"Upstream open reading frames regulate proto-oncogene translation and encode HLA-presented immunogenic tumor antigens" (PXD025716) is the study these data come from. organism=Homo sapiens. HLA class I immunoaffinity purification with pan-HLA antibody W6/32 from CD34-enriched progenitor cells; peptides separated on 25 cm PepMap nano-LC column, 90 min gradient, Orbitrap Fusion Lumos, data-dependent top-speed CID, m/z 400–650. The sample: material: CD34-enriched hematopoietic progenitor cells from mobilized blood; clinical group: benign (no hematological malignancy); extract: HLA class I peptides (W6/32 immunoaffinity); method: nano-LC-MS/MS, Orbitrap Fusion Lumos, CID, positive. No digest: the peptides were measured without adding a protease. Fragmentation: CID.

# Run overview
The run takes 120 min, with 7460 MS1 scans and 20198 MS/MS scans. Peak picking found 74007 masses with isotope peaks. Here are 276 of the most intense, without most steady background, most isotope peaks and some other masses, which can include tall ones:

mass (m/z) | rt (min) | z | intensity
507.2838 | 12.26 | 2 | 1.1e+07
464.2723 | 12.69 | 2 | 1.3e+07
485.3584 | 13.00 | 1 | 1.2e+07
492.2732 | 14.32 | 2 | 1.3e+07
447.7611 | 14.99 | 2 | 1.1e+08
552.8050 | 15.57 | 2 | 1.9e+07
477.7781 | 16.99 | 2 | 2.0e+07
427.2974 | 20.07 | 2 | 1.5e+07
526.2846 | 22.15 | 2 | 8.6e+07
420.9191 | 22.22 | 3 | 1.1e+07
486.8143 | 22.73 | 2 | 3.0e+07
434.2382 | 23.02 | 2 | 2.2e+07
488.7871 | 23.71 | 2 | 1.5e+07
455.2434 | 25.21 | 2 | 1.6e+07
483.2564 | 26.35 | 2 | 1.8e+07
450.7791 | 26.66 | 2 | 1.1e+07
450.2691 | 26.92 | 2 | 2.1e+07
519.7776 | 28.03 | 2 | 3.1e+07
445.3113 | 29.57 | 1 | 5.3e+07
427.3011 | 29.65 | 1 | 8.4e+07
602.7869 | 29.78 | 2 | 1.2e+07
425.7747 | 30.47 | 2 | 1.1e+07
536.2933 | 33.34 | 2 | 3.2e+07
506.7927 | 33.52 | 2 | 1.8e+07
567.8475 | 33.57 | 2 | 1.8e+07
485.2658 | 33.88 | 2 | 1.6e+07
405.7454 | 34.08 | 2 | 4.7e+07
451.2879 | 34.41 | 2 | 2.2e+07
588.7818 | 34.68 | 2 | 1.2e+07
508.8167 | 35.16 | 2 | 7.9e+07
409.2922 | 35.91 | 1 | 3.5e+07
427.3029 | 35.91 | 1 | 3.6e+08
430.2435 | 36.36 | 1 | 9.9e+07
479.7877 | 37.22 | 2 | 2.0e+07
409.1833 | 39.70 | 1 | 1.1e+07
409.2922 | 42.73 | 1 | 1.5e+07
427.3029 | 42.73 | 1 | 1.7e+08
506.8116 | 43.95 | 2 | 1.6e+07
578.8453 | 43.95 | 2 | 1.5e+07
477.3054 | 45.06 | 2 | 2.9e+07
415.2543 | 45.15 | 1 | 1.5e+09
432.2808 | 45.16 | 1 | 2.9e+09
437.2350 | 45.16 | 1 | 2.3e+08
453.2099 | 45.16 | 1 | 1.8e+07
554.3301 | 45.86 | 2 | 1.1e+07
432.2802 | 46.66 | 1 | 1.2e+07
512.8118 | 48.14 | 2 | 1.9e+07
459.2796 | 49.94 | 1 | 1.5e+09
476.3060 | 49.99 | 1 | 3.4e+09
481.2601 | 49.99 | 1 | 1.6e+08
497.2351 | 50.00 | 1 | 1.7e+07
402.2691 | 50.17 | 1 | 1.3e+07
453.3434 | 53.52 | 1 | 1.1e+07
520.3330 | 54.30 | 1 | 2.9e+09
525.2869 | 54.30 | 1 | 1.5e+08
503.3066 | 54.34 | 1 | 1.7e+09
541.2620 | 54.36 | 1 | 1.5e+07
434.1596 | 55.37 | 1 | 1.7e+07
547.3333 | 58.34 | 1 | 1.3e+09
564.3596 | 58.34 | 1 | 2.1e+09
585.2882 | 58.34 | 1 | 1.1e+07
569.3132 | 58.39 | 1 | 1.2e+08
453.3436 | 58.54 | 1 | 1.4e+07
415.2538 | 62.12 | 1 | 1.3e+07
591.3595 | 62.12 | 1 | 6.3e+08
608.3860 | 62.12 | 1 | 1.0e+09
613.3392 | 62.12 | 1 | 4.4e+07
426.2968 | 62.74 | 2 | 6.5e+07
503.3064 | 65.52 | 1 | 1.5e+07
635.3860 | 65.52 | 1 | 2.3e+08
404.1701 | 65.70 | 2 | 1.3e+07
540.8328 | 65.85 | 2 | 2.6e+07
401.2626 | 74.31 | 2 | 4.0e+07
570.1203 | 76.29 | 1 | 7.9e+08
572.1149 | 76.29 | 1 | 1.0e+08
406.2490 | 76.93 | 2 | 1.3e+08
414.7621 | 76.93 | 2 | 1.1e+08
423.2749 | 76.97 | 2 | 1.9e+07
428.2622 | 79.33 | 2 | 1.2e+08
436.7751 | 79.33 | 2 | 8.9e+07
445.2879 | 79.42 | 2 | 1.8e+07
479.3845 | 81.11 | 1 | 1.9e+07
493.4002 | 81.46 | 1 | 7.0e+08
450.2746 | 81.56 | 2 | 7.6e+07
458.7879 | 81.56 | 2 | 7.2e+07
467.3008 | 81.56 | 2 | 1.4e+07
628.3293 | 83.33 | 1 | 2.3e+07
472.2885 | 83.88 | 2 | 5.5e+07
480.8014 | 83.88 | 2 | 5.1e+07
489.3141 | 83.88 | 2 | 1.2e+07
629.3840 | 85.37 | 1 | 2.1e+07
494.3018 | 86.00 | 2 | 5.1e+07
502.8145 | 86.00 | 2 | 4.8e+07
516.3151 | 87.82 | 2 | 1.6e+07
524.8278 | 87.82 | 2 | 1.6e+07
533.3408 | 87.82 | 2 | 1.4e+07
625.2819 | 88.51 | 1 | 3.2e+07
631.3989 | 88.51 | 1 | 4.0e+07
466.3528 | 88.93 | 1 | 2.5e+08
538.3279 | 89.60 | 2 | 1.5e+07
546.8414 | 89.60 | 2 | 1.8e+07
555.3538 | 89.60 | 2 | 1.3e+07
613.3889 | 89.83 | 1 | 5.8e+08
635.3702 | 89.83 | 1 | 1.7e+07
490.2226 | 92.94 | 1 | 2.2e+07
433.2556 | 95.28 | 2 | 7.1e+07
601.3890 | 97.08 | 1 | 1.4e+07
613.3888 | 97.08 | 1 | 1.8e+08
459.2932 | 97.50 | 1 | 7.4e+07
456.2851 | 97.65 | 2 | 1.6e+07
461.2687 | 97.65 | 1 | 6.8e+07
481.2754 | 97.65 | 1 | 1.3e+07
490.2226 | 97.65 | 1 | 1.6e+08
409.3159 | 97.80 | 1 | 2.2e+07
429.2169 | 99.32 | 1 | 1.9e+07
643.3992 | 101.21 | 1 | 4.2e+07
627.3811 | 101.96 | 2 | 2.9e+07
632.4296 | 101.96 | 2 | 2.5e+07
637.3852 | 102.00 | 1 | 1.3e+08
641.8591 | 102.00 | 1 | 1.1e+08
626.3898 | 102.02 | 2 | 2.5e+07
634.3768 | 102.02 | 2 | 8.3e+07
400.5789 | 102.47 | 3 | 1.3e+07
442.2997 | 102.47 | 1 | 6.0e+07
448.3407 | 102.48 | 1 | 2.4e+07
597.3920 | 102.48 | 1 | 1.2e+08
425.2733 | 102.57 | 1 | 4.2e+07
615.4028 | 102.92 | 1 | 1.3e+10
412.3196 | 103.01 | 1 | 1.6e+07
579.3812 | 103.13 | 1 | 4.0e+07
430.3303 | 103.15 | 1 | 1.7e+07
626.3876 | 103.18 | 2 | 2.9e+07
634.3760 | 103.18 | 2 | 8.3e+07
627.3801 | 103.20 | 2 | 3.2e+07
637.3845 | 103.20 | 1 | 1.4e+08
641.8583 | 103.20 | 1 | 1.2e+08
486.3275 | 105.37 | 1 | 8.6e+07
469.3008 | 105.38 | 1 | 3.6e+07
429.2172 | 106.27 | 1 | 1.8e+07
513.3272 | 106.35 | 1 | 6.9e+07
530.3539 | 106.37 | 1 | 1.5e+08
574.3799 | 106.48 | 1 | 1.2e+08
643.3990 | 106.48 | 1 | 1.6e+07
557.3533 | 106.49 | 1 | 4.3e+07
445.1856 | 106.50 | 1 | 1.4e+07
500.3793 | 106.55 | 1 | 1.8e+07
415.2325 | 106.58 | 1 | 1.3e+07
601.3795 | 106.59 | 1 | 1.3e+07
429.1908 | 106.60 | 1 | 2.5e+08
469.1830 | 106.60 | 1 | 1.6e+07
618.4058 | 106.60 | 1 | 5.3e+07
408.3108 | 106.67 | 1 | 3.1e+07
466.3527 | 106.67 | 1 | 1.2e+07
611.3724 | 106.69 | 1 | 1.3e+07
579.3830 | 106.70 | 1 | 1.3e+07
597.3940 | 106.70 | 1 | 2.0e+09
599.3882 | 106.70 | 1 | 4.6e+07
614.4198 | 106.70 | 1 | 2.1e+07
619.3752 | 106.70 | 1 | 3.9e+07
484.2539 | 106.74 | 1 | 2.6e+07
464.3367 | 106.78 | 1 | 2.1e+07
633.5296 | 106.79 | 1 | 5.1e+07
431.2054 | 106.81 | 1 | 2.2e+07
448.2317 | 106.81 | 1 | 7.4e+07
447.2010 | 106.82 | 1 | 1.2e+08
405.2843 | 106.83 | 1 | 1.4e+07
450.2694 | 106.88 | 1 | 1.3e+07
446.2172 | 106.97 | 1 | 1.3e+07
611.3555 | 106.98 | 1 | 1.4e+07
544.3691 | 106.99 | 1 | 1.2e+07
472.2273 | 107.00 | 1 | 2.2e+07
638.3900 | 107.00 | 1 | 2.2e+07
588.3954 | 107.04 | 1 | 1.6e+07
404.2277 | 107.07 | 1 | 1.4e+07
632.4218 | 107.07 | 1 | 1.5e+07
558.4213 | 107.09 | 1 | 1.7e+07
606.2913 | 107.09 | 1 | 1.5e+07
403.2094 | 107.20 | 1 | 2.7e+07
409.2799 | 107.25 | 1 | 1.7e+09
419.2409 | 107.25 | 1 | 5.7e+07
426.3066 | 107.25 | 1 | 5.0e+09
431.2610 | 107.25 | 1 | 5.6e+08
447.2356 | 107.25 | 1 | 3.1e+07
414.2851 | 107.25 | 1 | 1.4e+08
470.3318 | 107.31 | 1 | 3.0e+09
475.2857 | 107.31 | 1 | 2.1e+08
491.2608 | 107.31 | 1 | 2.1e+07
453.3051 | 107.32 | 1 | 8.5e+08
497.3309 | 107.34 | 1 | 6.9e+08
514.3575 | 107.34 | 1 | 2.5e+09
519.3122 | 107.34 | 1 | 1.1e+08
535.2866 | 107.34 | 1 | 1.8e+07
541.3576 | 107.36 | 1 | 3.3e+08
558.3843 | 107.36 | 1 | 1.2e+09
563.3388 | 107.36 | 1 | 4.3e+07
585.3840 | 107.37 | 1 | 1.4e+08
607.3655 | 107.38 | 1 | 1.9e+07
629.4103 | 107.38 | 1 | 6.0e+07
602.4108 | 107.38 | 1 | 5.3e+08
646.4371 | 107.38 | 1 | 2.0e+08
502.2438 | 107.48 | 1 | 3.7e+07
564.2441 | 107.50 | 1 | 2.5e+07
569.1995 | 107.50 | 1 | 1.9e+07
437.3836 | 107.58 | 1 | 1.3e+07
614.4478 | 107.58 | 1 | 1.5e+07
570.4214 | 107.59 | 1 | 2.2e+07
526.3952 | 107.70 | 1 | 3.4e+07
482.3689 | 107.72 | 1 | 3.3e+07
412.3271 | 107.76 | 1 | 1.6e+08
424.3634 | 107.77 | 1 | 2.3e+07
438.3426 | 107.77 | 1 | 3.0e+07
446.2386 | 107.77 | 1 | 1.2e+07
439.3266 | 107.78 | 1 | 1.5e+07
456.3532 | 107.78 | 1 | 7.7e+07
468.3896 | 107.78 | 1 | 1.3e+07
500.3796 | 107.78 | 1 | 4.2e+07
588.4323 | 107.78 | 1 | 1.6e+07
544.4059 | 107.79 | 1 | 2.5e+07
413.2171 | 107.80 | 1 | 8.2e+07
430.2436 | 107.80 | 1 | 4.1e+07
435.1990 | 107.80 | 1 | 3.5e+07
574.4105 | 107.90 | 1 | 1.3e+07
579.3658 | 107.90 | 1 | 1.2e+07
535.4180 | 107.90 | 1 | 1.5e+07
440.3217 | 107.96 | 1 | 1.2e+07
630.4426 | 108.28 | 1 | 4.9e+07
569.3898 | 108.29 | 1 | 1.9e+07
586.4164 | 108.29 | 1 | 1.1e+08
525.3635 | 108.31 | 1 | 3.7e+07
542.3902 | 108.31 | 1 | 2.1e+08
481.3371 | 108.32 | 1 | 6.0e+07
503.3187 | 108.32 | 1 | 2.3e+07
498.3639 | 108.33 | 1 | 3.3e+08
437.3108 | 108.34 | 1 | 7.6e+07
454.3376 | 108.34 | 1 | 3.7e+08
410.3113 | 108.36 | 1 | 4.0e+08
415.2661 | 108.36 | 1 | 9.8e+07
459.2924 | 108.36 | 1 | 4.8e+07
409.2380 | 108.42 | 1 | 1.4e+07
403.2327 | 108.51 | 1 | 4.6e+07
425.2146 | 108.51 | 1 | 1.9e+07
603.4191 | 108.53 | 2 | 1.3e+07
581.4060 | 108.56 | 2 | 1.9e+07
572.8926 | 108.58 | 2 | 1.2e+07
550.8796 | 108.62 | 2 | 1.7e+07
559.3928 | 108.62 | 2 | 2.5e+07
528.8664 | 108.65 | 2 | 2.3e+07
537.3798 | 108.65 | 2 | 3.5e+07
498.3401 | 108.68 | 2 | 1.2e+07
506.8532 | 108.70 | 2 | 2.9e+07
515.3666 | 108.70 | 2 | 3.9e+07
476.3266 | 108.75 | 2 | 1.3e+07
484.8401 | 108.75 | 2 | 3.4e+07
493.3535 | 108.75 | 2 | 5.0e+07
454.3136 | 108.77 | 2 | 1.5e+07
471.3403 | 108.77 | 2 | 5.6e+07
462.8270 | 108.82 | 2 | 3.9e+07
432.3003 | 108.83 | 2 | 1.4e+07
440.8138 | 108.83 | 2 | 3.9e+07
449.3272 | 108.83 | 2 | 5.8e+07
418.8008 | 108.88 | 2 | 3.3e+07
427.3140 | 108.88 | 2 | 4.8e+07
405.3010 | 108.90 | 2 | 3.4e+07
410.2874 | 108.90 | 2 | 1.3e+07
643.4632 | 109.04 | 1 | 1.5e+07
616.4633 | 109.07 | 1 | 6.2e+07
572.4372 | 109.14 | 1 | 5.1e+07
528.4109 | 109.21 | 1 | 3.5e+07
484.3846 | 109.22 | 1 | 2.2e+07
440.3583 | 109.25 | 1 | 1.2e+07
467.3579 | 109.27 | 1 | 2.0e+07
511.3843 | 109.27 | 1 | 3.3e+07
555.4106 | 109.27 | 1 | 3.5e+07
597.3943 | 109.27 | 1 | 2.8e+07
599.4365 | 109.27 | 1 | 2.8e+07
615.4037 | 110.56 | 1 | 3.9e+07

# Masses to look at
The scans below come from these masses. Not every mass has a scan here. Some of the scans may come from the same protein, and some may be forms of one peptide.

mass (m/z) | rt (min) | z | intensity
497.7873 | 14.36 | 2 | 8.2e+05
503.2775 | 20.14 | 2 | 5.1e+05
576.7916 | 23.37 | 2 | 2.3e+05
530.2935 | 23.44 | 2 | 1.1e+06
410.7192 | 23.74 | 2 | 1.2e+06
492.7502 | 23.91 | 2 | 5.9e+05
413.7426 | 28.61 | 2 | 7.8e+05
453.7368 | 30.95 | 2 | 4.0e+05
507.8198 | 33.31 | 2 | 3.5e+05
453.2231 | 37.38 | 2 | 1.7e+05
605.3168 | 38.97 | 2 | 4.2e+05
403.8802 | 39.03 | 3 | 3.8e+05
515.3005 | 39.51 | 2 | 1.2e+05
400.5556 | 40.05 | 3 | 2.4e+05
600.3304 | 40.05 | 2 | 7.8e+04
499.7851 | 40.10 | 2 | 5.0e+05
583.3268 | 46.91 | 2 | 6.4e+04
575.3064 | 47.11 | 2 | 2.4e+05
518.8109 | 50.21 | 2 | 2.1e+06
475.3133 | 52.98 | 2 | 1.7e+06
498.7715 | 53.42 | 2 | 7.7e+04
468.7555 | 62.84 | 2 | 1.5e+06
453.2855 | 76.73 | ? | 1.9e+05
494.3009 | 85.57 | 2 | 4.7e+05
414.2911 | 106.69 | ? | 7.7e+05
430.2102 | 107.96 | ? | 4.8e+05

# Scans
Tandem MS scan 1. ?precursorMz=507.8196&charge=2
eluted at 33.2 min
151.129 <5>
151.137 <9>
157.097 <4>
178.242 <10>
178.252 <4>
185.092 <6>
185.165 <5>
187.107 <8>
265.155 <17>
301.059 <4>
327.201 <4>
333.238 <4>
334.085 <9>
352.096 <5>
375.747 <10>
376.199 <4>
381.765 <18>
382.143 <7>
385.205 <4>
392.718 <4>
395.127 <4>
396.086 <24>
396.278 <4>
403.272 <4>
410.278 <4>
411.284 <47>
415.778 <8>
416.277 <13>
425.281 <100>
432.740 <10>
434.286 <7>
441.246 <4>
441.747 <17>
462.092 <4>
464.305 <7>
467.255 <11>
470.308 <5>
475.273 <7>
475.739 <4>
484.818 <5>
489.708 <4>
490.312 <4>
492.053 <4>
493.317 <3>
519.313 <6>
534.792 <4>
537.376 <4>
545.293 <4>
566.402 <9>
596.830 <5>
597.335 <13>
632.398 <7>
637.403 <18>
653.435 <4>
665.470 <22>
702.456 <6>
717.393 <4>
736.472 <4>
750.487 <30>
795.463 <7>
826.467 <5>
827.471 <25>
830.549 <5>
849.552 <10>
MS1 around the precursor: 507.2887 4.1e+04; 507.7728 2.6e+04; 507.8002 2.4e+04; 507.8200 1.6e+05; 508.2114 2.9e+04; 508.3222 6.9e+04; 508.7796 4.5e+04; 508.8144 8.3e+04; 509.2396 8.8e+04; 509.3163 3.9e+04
Ions assigned: {"265.155": "y2", "702.456": "y6", "830.549": "y7", "415.778": "y7^2+", "464.305": "y8^2+", "185.092": "b2", "637.403": "b6", "750.487": "b7", "375.747": "b7^2+", "849.552": "b8", "425.281": "b8^2+", "416.277": "b8-H2O^2+", "157.097": "a2"}
Peptide call: SPKKPVIVF
Estimated confidence: 0.99
Protein: U5 small nuclear ribonucleoprotein 200 kDa helicase (SNRNP200, O75643)

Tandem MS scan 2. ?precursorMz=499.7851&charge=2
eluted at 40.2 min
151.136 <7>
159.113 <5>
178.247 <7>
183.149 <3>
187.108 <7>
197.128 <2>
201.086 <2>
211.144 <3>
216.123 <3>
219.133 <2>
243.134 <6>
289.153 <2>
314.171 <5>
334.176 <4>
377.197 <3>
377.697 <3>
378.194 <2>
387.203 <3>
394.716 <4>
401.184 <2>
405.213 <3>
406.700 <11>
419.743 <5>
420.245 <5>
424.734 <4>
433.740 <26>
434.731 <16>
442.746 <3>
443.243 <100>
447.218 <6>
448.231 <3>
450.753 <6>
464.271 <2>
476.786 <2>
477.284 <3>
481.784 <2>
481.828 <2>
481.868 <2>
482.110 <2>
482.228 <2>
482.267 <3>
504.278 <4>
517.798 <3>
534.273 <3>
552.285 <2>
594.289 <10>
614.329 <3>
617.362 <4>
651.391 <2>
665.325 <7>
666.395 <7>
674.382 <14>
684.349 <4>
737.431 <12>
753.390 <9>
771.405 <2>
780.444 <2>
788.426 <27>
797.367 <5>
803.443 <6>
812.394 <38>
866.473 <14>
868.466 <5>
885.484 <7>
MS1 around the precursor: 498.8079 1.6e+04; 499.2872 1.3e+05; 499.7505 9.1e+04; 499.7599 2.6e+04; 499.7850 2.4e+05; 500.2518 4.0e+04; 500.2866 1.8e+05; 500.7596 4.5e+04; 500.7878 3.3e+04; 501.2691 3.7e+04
Ions assigned: {"219.133": "y2", "504.278": "y4", "617.362": "y5", "674.382": "y6", "788.426": "y7", "394.716": "y7^2+", "885.484": "y8", "443.243": "y8^2+", "211.144": "b2", "651.391": "b6", "771.405": "y7-NH3", "434.731": "y8-NH3^2+", "477.284": "b5-H2O", "183.149": "a2"}
Peptide call: LPNGLRESI
Estimated confidence: 0.98
Protein: Importin-9 (IPO9, Q96P70)

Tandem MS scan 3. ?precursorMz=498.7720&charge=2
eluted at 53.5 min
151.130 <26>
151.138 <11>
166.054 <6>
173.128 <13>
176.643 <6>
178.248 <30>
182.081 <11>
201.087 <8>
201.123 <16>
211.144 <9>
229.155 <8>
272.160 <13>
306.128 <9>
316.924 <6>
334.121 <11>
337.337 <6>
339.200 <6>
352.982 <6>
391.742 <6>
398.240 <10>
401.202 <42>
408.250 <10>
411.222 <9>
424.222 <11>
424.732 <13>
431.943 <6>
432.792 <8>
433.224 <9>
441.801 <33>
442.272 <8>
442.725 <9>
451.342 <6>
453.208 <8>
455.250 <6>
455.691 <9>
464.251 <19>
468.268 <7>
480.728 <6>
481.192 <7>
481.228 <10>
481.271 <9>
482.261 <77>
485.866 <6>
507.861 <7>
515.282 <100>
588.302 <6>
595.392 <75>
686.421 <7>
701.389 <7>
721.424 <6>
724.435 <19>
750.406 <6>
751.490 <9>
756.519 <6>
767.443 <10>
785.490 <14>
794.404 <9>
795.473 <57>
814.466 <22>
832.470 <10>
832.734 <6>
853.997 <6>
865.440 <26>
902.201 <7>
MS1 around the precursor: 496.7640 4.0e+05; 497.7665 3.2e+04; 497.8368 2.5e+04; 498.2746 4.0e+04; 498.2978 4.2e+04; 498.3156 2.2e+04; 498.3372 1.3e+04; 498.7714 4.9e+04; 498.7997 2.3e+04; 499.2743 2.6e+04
Ions assigned: no ion series assigned
Peptide call: no confident match

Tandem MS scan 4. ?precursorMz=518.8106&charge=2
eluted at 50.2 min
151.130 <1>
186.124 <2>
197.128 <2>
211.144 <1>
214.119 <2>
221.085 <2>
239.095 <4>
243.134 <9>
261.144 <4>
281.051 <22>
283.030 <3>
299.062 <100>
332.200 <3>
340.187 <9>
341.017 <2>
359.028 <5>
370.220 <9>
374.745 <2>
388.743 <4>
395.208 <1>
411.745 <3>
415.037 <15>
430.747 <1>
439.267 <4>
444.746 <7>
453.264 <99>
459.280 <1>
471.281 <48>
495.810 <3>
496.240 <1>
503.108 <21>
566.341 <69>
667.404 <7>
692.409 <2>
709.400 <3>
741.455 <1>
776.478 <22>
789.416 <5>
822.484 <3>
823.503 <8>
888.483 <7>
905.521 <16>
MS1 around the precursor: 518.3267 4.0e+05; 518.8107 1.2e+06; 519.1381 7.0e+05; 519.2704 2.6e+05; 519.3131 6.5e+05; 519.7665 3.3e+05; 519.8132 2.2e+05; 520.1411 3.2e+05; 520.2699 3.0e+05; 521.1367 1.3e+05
Ions assigned: {"261.144": "y2", "471.281": "y4", "667.404": "y6", "823.503": "y7", "214.119": "b2", "370.220": "b3", "566.341": "b5", "332.200": "b6^2+", "776.478": "b7", "388.743": "b7^2+", "905.521": "b8", "453.264": "b8^2+", "243.134": "y2-H2O", "444.746": "b8-NH3^2+", "186.124": "a2", "197.128": "internal PV", "211.144": "internal PL", "340.187": "internal PLE"}
Peptide call: NVRPVPLEL
Estimated confidence: 0.99
Protein: U5 small nuclear ribonucleoprotein 200 kDa helicase (SNRNP200, O75643)

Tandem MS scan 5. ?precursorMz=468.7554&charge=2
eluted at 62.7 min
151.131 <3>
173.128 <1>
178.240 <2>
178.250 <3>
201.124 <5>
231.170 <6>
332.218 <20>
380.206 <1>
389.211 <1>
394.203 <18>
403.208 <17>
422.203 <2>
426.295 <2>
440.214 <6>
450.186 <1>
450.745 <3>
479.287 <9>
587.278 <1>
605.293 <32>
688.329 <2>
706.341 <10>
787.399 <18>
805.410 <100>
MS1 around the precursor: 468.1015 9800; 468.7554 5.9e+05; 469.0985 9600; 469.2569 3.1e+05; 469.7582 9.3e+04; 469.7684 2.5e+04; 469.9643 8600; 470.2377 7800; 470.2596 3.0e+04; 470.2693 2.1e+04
Ions assigned: {"231.170": "y2", "332.218": "y3", "479.287": "y4", "605.293": "b6", "706.341": "b7", "805.410": "b8", "440.214": "b5-H2O", "587.278": "b6-H2O", "688.329": "b7-H2O", "787.399": "b8-H2O", "173.128": "internal TV-CO", "201.124": "internal TV"}
Peptide call: SPTTAFTVL
Estimated confidence: 0.99
Protein: SH3KBP1-binding protein 1 (SHKBP1, Q8TBC3)

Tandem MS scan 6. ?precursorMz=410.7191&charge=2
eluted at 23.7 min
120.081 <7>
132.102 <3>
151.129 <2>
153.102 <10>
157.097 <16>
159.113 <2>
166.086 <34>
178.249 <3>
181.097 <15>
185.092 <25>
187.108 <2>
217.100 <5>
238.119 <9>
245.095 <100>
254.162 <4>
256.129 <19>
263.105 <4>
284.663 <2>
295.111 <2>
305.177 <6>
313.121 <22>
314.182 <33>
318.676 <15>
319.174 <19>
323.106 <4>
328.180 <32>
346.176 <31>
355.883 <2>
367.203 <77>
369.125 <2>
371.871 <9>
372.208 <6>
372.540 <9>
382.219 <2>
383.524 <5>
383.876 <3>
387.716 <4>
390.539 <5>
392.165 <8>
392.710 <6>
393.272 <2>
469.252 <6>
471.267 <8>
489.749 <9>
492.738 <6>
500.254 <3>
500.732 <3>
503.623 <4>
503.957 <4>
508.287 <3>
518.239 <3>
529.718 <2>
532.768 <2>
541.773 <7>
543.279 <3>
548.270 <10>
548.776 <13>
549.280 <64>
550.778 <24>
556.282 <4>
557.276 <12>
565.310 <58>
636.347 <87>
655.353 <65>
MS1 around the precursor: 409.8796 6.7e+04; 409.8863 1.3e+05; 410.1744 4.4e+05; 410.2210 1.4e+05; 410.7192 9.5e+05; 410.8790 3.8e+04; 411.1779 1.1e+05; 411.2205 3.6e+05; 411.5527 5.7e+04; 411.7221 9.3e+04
Ions assigned: {"166.086": "y1", "508.287": "y4", "565.310": "y5", "636.347": "y6", "318.676": "y6^2+", "367.203": "y7^2+", "185.092": "b2", "256.129": "b3", "469.252": "b5", "556.282": "b6", "655.353": "b7", "328.180": "b7^2+", "238.119": "b3-H2O", "319.174": "b7-H2O^2+", "157.097": "a2", "159.113": "internal SV-CO", "187.108": "internal SV", "382.219": "internal PAGR", "120.081": "immonium F"}
Peptide call: SPAGRSVF
Estimated confidence: 0.99
Protein: Regulator of G-protein signaling 19 (RGS19, P49795)

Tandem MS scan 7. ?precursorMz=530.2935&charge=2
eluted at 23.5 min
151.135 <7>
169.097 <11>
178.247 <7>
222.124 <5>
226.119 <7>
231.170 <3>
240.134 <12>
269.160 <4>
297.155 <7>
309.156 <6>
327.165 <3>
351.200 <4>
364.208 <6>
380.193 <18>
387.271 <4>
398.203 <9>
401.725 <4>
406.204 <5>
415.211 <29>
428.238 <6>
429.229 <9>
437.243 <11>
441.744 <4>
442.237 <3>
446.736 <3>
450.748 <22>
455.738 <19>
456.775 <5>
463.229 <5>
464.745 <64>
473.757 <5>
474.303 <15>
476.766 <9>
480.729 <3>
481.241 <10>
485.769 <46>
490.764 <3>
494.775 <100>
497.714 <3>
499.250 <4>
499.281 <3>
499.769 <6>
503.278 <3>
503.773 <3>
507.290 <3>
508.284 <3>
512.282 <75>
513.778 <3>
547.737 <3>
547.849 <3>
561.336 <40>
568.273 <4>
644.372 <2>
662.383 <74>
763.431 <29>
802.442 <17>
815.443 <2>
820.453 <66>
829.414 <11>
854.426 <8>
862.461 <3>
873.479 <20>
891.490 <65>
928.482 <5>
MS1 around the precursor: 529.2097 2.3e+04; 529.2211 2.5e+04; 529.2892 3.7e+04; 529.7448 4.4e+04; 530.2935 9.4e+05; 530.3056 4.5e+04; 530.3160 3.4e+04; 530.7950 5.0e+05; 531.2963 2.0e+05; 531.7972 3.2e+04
Ions assigned: {"231.170": "y2", "387.271": "y3", "474.303": "y4", "561.336": "y5", "662.383": "y6", "763.431": "y7", "820.453": "y8", "891.490": "y9", "494.775": "y10^2+", "169.097": "b2", "240.134": "b3", "297.155": "b4", "398.203": "b5", "499.250": "b6", "829.414": "b9", "415.211": "b9^2+", "928.482": "b10", "464.745": "b10^2+", "644.372": "y6-H2O", "802.442": "y8-H2O", "401.725": "y8-H2O^2+", "873.479": "y9-H2O", "437.243": "y9-H2O^2+", "485.769": "y10-H2O^2+", "222.124": "b3-H2O", "380.193": "b5-H2O", "481.241": "b6-H2O", "568.273": "b7-H2O", "406.204": "b9-H2O^2+", "455.738": "b10-H2O^2+", "269.160": "a4", "226.119": "internal PAG", "327.165": "internal PAGT"}
Peptide call: APAGTTSSRVL
Estimated confidence: 0.99
Protein: E3 ubiquitin-protein ligase ZFP91 (ZFP91, Q96JP5)

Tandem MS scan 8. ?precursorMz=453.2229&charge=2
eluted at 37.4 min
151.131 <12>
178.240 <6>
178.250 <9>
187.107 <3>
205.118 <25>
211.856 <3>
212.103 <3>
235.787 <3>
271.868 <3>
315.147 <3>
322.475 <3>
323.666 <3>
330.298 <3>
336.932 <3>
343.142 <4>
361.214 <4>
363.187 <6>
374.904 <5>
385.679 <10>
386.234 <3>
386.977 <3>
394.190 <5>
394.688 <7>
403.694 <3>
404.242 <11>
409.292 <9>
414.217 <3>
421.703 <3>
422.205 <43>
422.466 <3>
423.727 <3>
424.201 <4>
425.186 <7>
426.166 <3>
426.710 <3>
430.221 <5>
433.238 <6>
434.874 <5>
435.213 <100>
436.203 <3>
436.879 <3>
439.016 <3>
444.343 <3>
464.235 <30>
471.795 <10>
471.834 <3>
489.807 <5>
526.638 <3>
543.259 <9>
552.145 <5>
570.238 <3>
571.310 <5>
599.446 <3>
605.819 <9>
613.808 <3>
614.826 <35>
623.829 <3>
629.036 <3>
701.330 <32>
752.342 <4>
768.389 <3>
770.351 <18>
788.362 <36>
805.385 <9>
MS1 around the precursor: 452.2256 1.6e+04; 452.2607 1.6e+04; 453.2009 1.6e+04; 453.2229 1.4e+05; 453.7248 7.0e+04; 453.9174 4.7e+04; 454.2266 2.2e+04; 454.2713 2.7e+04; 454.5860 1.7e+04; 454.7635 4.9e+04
Ions assigned: {"205.118": "y2", "363.187": "y4", "464.235": "y5", "212.103": "b2", "343.142": "b3", "543.259": "b5", "701.330": "b7", "788.362": "b8", "187.107": "y2-H2O", "424.201": "b4-H2O", "425.186": "b4-NH3", "770.351": "b8-H2O", "315.147": "a3"}
Peptide call: NPMVTGTSV
Estimated confidence: 0.99
Protein: Proteasome subunit beta type-4 (PSMB4, P28070)

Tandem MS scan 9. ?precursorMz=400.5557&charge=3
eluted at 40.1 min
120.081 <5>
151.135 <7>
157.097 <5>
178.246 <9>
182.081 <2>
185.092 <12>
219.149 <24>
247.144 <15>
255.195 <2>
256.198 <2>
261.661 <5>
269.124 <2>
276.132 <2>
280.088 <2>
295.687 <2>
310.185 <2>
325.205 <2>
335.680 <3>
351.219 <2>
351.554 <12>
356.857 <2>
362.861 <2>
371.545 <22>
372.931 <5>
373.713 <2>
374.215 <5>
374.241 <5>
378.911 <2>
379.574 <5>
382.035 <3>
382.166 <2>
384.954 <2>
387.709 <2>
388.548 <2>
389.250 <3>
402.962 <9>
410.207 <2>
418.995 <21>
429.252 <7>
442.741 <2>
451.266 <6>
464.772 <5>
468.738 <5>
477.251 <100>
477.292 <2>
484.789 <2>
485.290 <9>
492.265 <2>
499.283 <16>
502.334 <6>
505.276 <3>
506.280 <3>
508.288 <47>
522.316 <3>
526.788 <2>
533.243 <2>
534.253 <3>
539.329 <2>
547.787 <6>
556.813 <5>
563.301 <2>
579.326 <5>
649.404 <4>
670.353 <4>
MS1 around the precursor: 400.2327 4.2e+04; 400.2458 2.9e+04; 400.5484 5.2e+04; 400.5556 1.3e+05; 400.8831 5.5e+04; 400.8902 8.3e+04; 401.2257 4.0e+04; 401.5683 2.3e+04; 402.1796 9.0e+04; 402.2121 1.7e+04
Ions assigned: {"389.250": "y3", "502.334": "y4", "649.404": "y5", "325.205": "y5^2+", "429.252": "y7^2+", "464.772": "y8^2+", "310.185": "y8^3+", "508.288": "y9^2+", "556.813": "y10^2+", "371.545": "y10^3+", "185.092": "b2", "276.132": "b6^2+", "499.283": "y9-H2O^2+", "533.243": "b6-H2O", "157.097": "a2", "120.081": "immonium F"}
Peptide call: SPSAAHFITRL
Estimated confidence: 0.99
Protein: Probable aminopeptidase NPEPL1 (NPEPL1, Q8NDH3)

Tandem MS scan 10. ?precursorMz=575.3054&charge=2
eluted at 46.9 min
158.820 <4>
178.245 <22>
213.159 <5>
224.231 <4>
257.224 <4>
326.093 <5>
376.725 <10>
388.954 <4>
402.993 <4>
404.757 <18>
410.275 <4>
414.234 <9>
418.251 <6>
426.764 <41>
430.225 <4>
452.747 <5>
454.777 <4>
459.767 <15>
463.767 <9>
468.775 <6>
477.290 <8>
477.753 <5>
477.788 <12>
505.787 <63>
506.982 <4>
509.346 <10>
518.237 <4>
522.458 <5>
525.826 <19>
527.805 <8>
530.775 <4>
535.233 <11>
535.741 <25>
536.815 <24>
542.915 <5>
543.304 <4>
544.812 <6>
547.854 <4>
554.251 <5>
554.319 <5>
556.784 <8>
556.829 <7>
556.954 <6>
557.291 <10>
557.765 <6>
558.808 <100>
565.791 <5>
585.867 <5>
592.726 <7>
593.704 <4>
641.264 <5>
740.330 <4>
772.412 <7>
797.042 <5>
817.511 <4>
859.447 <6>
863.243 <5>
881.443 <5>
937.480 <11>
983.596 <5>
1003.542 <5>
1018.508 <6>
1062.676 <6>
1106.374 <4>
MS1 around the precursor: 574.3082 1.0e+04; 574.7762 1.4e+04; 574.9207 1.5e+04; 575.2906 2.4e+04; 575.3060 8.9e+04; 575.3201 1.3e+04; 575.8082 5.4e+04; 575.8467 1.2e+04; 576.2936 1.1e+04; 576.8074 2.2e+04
Ions assigned: {"641.264": "y6", "740.330": "y7", "410.275": "b4", "509.346": "b5", "1018.508": "b10", "543.304": "prec-CH4SO^2+"}
Peptide call: KPIAVGSM(ox)SML
Estimated confidence: 0.70
Other contenders: KPIAVGSMSM(ox)L - 0.20
Protein: DNA polymerase kappa (POLK, Q9UBT6)

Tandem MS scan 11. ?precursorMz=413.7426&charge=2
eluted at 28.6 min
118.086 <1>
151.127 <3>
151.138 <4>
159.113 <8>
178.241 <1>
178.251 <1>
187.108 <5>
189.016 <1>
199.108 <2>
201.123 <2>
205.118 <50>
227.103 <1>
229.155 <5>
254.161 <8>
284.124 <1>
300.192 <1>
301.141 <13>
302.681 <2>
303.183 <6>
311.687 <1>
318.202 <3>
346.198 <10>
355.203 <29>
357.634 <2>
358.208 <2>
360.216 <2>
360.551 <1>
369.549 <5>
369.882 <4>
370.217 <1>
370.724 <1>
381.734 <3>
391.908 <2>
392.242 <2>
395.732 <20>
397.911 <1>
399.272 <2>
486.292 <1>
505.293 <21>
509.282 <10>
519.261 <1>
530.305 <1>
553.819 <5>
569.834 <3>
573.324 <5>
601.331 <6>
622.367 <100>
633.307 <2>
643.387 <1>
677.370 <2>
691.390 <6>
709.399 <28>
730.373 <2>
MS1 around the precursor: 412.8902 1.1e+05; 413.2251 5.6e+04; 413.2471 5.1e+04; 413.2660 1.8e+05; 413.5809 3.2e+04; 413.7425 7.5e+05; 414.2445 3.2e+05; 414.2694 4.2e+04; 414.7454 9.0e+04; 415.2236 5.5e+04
Ions assigned: {"118.086": "y1", "205.118": "y2", "318.202": "y3", "486.292": "y5", "573.324": "y6", "254.161": "b2", "509.282": "b5", "622.367": "b6", "311.687": "b6^2+", "709.399": "b7", "355.203": "b7^2+", "187.108": "y2-H2O", "300.192": "y3-H2O", "302.681": "b6-H2O^2+", "691.390": "b7-H2O", "346.198": "b7-H2O^2+", "201.123": "internal IS"}
Peptide call: RPSPAISV
Estimated confidence: 0.99
Protein: Zyxin (ZYX, Q15942)

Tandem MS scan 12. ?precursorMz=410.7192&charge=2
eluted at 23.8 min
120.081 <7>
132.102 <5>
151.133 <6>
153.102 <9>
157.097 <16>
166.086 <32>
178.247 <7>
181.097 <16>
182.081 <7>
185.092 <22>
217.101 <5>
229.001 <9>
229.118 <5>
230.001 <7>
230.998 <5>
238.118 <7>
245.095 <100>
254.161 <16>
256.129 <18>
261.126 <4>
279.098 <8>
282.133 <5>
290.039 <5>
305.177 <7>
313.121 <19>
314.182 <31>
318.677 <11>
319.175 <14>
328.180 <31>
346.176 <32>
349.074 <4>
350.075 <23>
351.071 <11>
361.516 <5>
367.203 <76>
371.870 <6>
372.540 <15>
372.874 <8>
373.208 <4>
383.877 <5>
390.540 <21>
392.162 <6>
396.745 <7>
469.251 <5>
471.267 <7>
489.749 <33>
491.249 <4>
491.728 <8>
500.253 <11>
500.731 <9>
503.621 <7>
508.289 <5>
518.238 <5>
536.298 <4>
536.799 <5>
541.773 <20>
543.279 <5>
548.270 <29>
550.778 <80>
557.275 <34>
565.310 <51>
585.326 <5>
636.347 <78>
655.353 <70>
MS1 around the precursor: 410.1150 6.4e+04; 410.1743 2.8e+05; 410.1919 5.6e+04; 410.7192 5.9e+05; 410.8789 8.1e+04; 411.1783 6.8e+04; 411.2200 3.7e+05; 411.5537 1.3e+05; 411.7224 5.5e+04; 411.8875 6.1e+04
The same precursor as scan 6 and at about the same time. Shared peaks include scan 6's b7, b7^2+, y1, y4, y5, y6, y6^2+ and y7^2+.
Ions assigned: {"166.086": "y1", "508.289": "y4", "565.310": "y5", "636.347": "y6", "318.677": "y6^2+", "367.203": "y7^2+", "185.092": "b2", "256.129": "b3", "469.251": "b5", "655.353": "b7", "328.180": "b7^2+", "238.118": "b3-H2O", "319.175": "b7-H2O^2+", "157.097": "a2", "120.081": "immonium F"}
Peptide call: SPAGRSVF
Estimated confidence: 0.99
Protein: Regulator of G-protein signaling 19 (RGS19, P49795)

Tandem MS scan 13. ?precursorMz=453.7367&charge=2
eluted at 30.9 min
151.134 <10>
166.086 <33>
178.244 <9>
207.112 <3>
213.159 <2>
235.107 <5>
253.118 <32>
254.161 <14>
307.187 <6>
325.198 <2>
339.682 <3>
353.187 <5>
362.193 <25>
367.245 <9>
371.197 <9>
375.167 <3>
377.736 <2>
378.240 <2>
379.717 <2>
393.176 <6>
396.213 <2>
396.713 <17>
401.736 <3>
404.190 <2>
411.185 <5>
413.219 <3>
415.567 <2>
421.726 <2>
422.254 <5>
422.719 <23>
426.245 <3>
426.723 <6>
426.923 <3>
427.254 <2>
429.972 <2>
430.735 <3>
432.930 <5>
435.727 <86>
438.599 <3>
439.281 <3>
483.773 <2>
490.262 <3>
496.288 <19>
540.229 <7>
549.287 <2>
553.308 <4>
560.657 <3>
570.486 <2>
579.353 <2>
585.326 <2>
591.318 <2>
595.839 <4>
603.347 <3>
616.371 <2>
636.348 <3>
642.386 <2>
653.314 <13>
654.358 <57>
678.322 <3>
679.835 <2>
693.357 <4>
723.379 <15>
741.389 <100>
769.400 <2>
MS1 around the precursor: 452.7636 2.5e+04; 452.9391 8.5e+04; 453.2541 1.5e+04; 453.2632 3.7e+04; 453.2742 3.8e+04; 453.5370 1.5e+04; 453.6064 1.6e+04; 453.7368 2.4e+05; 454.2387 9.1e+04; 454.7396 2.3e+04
Ions assigned: {"166.086": "y1", "253.118": "y2", "411.185": "y4", "540.229": "y5", "653.314": "y6", "254.161": "b2", "367.245": "b3", "496.288": "b4", "553.308": "b5", "654.358": "b6", "741.389": "b7", "371.197": "b7^2+", "235.107": "y2-H2O", "393.176": "y4-H2O", "636.348": "b6-H2O", "723.379": "b7-H2O", "362.193": "b7-H2O^2+"}
Peptide call: RPLEGTSF
Estimated confidence: 0.99
Protein: Zyxin (ZYX, Q15942)

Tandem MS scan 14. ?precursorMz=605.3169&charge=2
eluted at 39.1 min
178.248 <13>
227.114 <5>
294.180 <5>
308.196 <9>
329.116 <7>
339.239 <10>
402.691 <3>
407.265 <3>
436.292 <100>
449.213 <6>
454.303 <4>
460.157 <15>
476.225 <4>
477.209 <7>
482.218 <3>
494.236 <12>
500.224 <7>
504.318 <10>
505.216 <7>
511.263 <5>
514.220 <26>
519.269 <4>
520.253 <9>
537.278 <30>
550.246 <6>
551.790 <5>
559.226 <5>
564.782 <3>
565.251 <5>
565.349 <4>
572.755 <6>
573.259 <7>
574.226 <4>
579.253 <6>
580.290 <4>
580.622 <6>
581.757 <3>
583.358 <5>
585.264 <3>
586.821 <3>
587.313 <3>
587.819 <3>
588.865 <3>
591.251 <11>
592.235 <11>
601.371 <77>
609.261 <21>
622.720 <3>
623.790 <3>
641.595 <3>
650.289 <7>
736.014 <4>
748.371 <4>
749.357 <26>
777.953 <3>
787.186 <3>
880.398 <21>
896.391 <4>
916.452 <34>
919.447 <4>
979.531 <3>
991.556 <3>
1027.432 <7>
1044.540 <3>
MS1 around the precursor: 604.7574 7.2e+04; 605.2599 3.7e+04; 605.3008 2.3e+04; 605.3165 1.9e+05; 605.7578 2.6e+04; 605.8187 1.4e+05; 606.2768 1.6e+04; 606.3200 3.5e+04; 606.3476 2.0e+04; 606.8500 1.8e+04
Ions assigned: {"294.180": "y2", "407.265": "y3", "504.318": "y4", "601.371": "y5", "494.236": "b4", "609.261": "b5", "916.452": "b8", "1044.540": "b9", "227.114": "b2-NH3", "476.225": "b4-H2O", "477.209": "b4-NH3", "591.251": "b5-H2O", "592.235": "b5-NH3", "308.196": "internal PPL", "339.239": "internal PLK", "436.292": "internal PPLK"}
Peptide call: RSYSDPPLKF
Estimated confidence: 0.99
Protein: Heterogeneous nuclear ribonucleoprotein F (HNRNPF, P52597)
Likely interfering peptide: TRNDYVM(ox)MY, charge 2, m/z 604.76; its peaks: y3 460.157, y4 559.226, b5 650.289, b6 749.357, b7 896.391, b8 1027.432

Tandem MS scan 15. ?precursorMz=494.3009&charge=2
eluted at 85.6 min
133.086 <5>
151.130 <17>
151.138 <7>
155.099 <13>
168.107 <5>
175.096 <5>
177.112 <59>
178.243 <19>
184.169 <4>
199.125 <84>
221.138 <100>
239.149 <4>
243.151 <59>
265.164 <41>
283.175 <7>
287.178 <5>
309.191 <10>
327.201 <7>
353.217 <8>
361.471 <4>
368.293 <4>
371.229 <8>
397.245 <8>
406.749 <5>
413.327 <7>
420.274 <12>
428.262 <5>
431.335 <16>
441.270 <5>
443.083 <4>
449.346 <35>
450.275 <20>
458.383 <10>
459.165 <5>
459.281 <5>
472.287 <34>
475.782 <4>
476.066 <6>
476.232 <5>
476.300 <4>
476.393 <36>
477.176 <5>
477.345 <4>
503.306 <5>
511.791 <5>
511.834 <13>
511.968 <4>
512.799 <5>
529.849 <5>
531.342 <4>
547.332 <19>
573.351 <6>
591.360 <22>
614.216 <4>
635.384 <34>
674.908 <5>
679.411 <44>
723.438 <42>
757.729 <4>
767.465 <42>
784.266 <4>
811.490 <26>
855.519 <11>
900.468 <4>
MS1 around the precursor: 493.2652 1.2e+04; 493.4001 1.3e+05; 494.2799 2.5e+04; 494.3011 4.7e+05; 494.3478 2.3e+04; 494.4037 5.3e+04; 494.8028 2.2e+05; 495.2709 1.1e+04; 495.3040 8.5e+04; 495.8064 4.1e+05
Ions assigned: no ion series assigned
Peptide call: none found

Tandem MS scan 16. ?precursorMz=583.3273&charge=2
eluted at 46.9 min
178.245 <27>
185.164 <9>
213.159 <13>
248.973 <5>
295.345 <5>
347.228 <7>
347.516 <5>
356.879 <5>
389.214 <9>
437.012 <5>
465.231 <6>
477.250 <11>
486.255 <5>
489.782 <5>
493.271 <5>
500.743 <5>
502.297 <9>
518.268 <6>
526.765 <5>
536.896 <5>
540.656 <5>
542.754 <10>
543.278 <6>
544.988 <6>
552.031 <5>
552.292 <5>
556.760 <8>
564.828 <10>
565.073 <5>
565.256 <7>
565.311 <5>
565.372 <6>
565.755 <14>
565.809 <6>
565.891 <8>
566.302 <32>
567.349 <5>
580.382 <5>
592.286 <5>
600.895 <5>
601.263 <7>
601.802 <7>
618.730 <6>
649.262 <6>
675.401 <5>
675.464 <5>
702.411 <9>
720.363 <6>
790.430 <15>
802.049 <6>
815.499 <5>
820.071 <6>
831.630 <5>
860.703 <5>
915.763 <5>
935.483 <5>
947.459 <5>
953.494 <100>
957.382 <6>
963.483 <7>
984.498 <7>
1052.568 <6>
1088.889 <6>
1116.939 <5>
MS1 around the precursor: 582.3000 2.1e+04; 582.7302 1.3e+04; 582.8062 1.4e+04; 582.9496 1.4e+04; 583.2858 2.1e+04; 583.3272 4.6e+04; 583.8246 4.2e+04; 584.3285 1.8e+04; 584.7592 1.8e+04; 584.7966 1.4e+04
Ions assigned: {"347.228": "y3", "675.401": "y7", "790.430": "y8", "953.494": "y9", "477.250": "y9^2+", "1052.568": "y10", "213.159": "b2", "935.483": "y9-H2O", "518.268": "y10-NH3^2+", "185.164": "a2"}
Peptide call: IVYDTGGLSIK
Estimated confidence: 0.99
Protein: Probable aminopeptidase NPEPL1 (NPEPL1, Q8NDH3)
Likely interfering peptide: STYISILNQK, charge 2, m/z 583.83; its peaks: y3 389.214, b4 465.231, y4 502.297, y6 702.411, y7 815.499

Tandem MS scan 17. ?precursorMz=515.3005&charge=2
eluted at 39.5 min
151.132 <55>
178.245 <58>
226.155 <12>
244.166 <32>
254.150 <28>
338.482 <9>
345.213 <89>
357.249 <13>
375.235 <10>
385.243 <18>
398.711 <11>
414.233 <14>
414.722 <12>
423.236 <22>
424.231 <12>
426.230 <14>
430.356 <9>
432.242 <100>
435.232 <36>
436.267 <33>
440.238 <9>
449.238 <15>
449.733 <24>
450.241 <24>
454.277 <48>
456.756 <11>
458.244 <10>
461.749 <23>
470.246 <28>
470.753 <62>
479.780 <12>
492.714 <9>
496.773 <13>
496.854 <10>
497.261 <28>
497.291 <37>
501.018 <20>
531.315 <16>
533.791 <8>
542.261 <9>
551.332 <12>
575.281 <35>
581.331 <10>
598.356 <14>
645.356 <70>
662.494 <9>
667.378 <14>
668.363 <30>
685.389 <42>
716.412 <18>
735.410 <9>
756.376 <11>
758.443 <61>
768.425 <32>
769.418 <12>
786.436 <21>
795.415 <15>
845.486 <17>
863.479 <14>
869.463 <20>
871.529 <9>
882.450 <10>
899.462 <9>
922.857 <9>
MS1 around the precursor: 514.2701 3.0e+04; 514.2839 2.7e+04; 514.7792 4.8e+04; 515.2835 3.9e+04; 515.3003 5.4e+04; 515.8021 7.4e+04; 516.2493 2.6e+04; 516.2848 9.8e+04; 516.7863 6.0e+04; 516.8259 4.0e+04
Ions assigned: {"244.166": "y2", "345.213": "y3", "432.242": "y4", "531.315": "y5", "645.356": "y6", "758.443": "y7", "871.529": "y8", "436.267": "y8^2+", "479.780": "y9^2+", "385.243": "b4", "598.356": "b6", "685.389": "b7", "786.436": "b8", "226.155": "y2-H2O", "414.233": "y4-H2O", "254.150": "b3-H2O", "581.331": "b6-NH3", "667.378": "b7-H2O", "668.363": "b7-NH3", "768.425": "b8-H2O", "769.418": "b8-NH3", "357.249": "a4"}
Peptide call: ASLLNVSTPK
Estimated confidence: 0.99
Protein: ATPase family AAA domain-containing protein 5 (ATAD5, Q96QE3)

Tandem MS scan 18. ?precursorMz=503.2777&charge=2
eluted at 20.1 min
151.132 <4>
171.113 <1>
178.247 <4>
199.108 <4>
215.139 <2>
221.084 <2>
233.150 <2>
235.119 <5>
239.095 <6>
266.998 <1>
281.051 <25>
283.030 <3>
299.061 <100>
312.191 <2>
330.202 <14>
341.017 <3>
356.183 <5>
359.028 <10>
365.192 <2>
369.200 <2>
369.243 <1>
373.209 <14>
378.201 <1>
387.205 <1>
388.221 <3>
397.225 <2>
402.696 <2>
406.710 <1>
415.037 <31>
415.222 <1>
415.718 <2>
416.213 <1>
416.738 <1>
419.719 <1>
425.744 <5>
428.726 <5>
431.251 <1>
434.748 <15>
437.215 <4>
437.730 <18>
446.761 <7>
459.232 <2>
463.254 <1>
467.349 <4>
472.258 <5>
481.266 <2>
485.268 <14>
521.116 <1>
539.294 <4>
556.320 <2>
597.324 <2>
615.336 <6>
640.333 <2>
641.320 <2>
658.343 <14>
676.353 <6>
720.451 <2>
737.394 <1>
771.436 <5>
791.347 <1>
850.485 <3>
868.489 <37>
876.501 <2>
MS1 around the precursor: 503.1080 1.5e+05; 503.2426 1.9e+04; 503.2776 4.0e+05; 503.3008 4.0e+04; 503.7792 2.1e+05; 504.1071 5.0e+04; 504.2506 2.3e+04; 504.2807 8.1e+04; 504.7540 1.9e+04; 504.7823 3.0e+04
Ions assigned: {"233.150": "y2", "330.202": "y3", "431.251": "y4", "615.336": "y6", "771.436": "y7", "868.489": "y8", "434.748": "y8^2+", "235.119": "b2", "676.353": "b6", "387.205": "b7^2+", "437.730": "b8^2+", "215.139": "y2-H2O", "312.191": "y3-H2O", "597.324": "y6-H2O", "850.485": "y8-H2O", "425.744": "y8-H2O^2+", "373.209": "b3-H2O", "658.343": "b6-H2O", "378.201": "b7-H2O^2+", "428.726": "b8-H2O^2+", "539.294": "internal PRSPT"}
Peptide call: HPRSPTPTL
Estimated confidence: 0.99
Protein: Proline-rich protein 11 (PRR11, Q96HE9)

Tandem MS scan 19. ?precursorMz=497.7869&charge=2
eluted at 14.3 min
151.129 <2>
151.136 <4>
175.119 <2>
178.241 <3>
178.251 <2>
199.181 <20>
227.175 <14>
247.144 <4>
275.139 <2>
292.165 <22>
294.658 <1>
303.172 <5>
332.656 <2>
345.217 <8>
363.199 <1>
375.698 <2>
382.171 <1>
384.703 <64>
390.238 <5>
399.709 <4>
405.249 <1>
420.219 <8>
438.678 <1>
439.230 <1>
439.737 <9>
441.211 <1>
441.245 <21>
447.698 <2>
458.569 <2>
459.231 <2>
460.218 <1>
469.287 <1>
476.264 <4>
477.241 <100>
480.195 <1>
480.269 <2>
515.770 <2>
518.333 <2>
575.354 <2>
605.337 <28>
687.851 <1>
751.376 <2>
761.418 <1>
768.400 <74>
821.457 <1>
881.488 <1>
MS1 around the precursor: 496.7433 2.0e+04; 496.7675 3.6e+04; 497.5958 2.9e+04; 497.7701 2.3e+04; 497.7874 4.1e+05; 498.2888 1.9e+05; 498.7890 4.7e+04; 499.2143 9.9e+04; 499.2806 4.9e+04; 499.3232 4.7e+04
Ions assigned: {"175.119": "y1", "363.199": "y3", "420.219": "y4", "477.241": "y5", "605.337": "y6", "303.172": "y6^2+", "768.400": "y7", "384.703": "y7^2+", "881.488": "y8", "441.245": "y8^2+", "227.175": "b2", "390.238": "b3", "518.333": "b4", "575.354": "b5", "459.231": "y5-H2O", "460.218": "y5-NH3", "294.658": "y6-NH3^2+", "751.376": "y7-NH3", "375.698": "y7-H2O^2+", "199.181": "a2", "292.165": "internal YK", "405.249": "internal IYK"}
Peptide call: IIYKGGTSR
Estimated confidence: 0.99
Protein: Gelsolin (GSN, P06396)

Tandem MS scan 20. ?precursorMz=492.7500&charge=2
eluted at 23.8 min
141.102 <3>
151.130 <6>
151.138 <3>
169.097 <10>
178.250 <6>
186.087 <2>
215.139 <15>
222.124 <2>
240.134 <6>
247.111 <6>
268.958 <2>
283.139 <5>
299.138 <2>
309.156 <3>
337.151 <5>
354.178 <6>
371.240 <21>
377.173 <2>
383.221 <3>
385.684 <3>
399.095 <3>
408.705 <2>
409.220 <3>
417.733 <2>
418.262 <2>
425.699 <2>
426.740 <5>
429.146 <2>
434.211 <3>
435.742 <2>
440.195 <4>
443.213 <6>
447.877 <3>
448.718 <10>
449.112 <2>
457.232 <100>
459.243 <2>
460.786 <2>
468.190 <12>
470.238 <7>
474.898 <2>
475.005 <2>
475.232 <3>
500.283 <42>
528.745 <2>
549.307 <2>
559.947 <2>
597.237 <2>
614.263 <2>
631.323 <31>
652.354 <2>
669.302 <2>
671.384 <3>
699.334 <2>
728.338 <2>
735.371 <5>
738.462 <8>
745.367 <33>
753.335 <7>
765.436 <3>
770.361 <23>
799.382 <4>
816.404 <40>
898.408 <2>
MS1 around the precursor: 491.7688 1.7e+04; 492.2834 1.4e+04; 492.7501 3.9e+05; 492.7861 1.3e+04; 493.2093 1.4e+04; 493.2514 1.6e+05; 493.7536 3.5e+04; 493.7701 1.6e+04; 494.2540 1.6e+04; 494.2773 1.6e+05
Ions assigned: {"215.139": "y2", "371.240": "y3", "500.283": "y4", "631.323": "y5", "745.367": "y6", "816.404": "y7", "408.705": "y7^2+", "457.232": "y8^2+", "169.097": "b2", "240.134": "b3", "354.178": "b4", "614.263": "b6", "770.361": "b7", "385.684": "b7^2+", "434.211": "b8^2+", "728.338": "y6-NH3", "799.382": "y7-NH3", "448.718": "y8-NH3^2+", "222.124": "b3-H2O", "337.151": "b4-NH3", "468.190": "b5-NH3", "597.237": "b6-NH3", "753.335": "b7-NH3", "377.173": "b7-NH3^2+", "425.699": "b8-NH3^2+", "141.102": "a2", "186.087": "internal AN", "283.139": "internal PAN"}
Peptide call: APANMERPV
Estimated confidence: 0.99
Protein: Abl interactor 1 (ABI1, Q8IZP0)

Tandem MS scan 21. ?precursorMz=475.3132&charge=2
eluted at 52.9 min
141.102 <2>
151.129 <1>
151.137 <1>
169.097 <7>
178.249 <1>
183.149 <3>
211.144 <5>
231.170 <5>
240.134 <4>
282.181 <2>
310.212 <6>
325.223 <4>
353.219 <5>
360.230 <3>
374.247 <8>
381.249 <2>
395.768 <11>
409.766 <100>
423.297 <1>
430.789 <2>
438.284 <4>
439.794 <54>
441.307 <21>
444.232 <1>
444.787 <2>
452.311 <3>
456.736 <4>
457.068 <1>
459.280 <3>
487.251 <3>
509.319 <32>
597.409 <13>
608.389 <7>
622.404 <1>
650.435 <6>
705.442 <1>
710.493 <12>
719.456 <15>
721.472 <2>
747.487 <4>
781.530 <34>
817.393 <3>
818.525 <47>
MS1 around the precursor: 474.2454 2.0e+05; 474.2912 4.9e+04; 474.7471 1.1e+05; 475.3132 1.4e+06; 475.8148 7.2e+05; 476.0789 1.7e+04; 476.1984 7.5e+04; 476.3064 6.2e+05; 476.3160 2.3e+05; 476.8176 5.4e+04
Ions assigned: {"231.170": "y2", "441.307": "y4", "597.409": "y5", "710.493": "y6", "781.530": "y7", "439.794": "y8^2+", "169.097": "b2", "240.134": "b3", "353.219": "b4", "509.319": "b5", "719.456": "b7", "360.230": "b7^2+", "818.525": "b8", "409.766": "b8^2+", "423.297": "y4-H2O", "141.102": "a2", "325.223": "a4", "183.149": "internal PL-CO", "211.144": "internal PL", "282.181": "internal PAL", "310.212": "internal PLV", "438.284": "internal PALR"}
Peptide call: APALRPLVI
Estimated confidence: 0.95
Protein: CCAAT/enhancer-binding protein alpha (CEBPA, P49715)

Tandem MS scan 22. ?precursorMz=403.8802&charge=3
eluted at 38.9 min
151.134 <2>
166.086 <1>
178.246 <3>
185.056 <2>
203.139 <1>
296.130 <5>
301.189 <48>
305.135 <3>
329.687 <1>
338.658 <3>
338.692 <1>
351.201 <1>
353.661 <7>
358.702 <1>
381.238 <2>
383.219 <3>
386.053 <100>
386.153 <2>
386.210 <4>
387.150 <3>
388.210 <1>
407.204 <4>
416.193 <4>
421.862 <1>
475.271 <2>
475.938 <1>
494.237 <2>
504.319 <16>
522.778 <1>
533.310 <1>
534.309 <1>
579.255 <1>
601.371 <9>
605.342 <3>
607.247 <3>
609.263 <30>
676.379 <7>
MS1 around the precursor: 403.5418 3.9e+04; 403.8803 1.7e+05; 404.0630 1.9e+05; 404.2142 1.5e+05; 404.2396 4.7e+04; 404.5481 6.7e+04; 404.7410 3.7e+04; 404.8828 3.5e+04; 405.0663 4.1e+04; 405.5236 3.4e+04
Same neutral mass as scan 14, at another charge and at about the same time. Shared peaks include that scan's b4, b5, y4 and y5.
Ions assigned: {"166.086": "y1", "504.319": "y4", "601.371": "y5", "301.189": "y5^2+", "358.702": "y6^2+", "407.204": "b3", "494.237": "b4", "609.263": "b5", "305.135": "b5^2+", "353.661": "b6^2+", "522.778": "b9^2+", "296.130": "b5-H2O^2+"}
Peptide call: RSYSDPPLKF
Estimated confidence: 0.99
Protein: Heterogeneous nuclear ribonucleoprotein F (HNRNPF, P52597)

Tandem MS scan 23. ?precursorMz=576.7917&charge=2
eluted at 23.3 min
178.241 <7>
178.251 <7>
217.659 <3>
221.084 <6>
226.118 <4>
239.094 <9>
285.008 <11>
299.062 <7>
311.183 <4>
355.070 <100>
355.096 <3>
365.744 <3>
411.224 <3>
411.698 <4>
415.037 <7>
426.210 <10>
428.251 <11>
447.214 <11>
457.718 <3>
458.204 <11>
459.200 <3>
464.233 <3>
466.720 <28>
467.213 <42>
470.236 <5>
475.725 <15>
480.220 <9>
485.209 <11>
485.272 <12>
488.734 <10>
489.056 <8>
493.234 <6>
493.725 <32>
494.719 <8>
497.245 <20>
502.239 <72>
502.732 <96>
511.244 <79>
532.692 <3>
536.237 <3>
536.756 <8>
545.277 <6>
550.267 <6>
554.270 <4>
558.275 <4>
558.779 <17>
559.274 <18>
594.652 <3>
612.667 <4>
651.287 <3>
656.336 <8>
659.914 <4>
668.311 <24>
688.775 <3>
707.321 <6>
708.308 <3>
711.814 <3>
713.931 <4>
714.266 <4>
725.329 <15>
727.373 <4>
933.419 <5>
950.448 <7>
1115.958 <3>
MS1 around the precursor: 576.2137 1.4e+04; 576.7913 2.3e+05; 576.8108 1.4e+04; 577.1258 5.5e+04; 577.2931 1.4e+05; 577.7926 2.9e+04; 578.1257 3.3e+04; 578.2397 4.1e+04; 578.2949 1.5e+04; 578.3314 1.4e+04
Ions assigned: {"428.251": "y4", "485.272": "y5", "656.336": "y7", "727.373": "y8", "311.183": "b3", "426.210": "b4", "497.245": "b5", "554.270": "b6", "668.311": "b7", "725.329": "b8", "411.698": "b9^2+", "950.448": "b10", "475.725": "b10^2+", "511.244": "b11^2+", "411.224": "y4-NH3", "480.220": "b5-NH3", "651.287": "b7-NH3", "707.321": "b8-H2O", "708.308": "b8-NH3", "933.419": "b10-NH3", "466.720": "b10-H2O^2+", "467.213": "b10-NH3^2+", "502.239": "b11-H2O^2+", "502.732": "b11-NH3^2+", "226.118": "internal PQ"}
Peptide call: GPRDAGNGPQAL
Estimated confidence: 0.99
Protein: SH3 domain and tetratricopeptide repeat-containing protein 1 (SH3TC1, Q8TE82)

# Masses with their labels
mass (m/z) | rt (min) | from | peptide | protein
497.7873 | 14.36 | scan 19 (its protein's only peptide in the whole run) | IIYKGGTSR | GSN (rests on one peptide)
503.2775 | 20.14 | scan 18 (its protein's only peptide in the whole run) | HPRSPTPTL | PRR11 (rests on one peptide)
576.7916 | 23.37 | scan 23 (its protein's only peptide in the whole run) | GPRDAGNGPQAL | SH3TC1 (rests on one peptide)
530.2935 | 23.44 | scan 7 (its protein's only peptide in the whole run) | APAGTTSSRVL | ZFP91 (rests on one peptide)
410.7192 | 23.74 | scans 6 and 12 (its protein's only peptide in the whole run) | SPAGRSVF | RGS19 (rests on one peptide)
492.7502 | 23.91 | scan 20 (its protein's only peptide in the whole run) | APANMERPV | ABI1 (rests on one peptide)
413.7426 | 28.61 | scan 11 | RPSPAISV | ZYX
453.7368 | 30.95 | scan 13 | RPLEGTSF | ZYX
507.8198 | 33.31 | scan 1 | SPKKPVIVF | SNRNP200
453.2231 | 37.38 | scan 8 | NPMVTGTSV | PSMB4
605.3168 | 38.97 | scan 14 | RSYSDPPLKF | HNRNPF
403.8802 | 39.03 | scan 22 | RSYSDPPLKF | HNRNPF
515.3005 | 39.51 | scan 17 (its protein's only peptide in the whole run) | ASLLNVSTPK | ATAD5 (rests on one peptide)
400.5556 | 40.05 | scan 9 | SPSAAHFITRL | NPEPL1
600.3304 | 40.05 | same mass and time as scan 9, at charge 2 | SPSAAHFITRL | NPEPL1
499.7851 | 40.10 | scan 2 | LPNGLRESI | IPO9
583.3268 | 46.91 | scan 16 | IVYDTGGLSIK | NPEPL1
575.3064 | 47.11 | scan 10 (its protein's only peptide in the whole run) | KPIAVGSM(ox)SML (site uncertain) | POLK (rests on one peptide)
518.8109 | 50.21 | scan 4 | NVRPVPLEL | SNRNP200
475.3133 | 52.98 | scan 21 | APALRPLVI | CEBPA
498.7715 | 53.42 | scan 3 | unknown | -
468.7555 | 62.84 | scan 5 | SPTTAFTVL | SHKBP1
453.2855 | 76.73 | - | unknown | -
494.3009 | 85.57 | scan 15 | unknown | -
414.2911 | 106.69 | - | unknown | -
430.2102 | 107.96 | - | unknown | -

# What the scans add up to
- Scans 1 and 4: 2 peptides of U5 small nuclear ribonucleoprotein 200 kDa helicase (SNRNP200, O75643). These scans cover residues 1517-1525 and 1554-1562 of its 2136 residues.
- Scans 9 and 16: 2 peptides of Probable aminopeptidase NPEPL1 (NPEPL1, Q8NDH3). These scans cover residues 88-98 and 262-272 of its 523 residues.
- Scans 11 and 13: 2 peptides of Zyxin (ZYX, Q15942). These scans cover residues 5-12 and 475-482 of its 572 residues.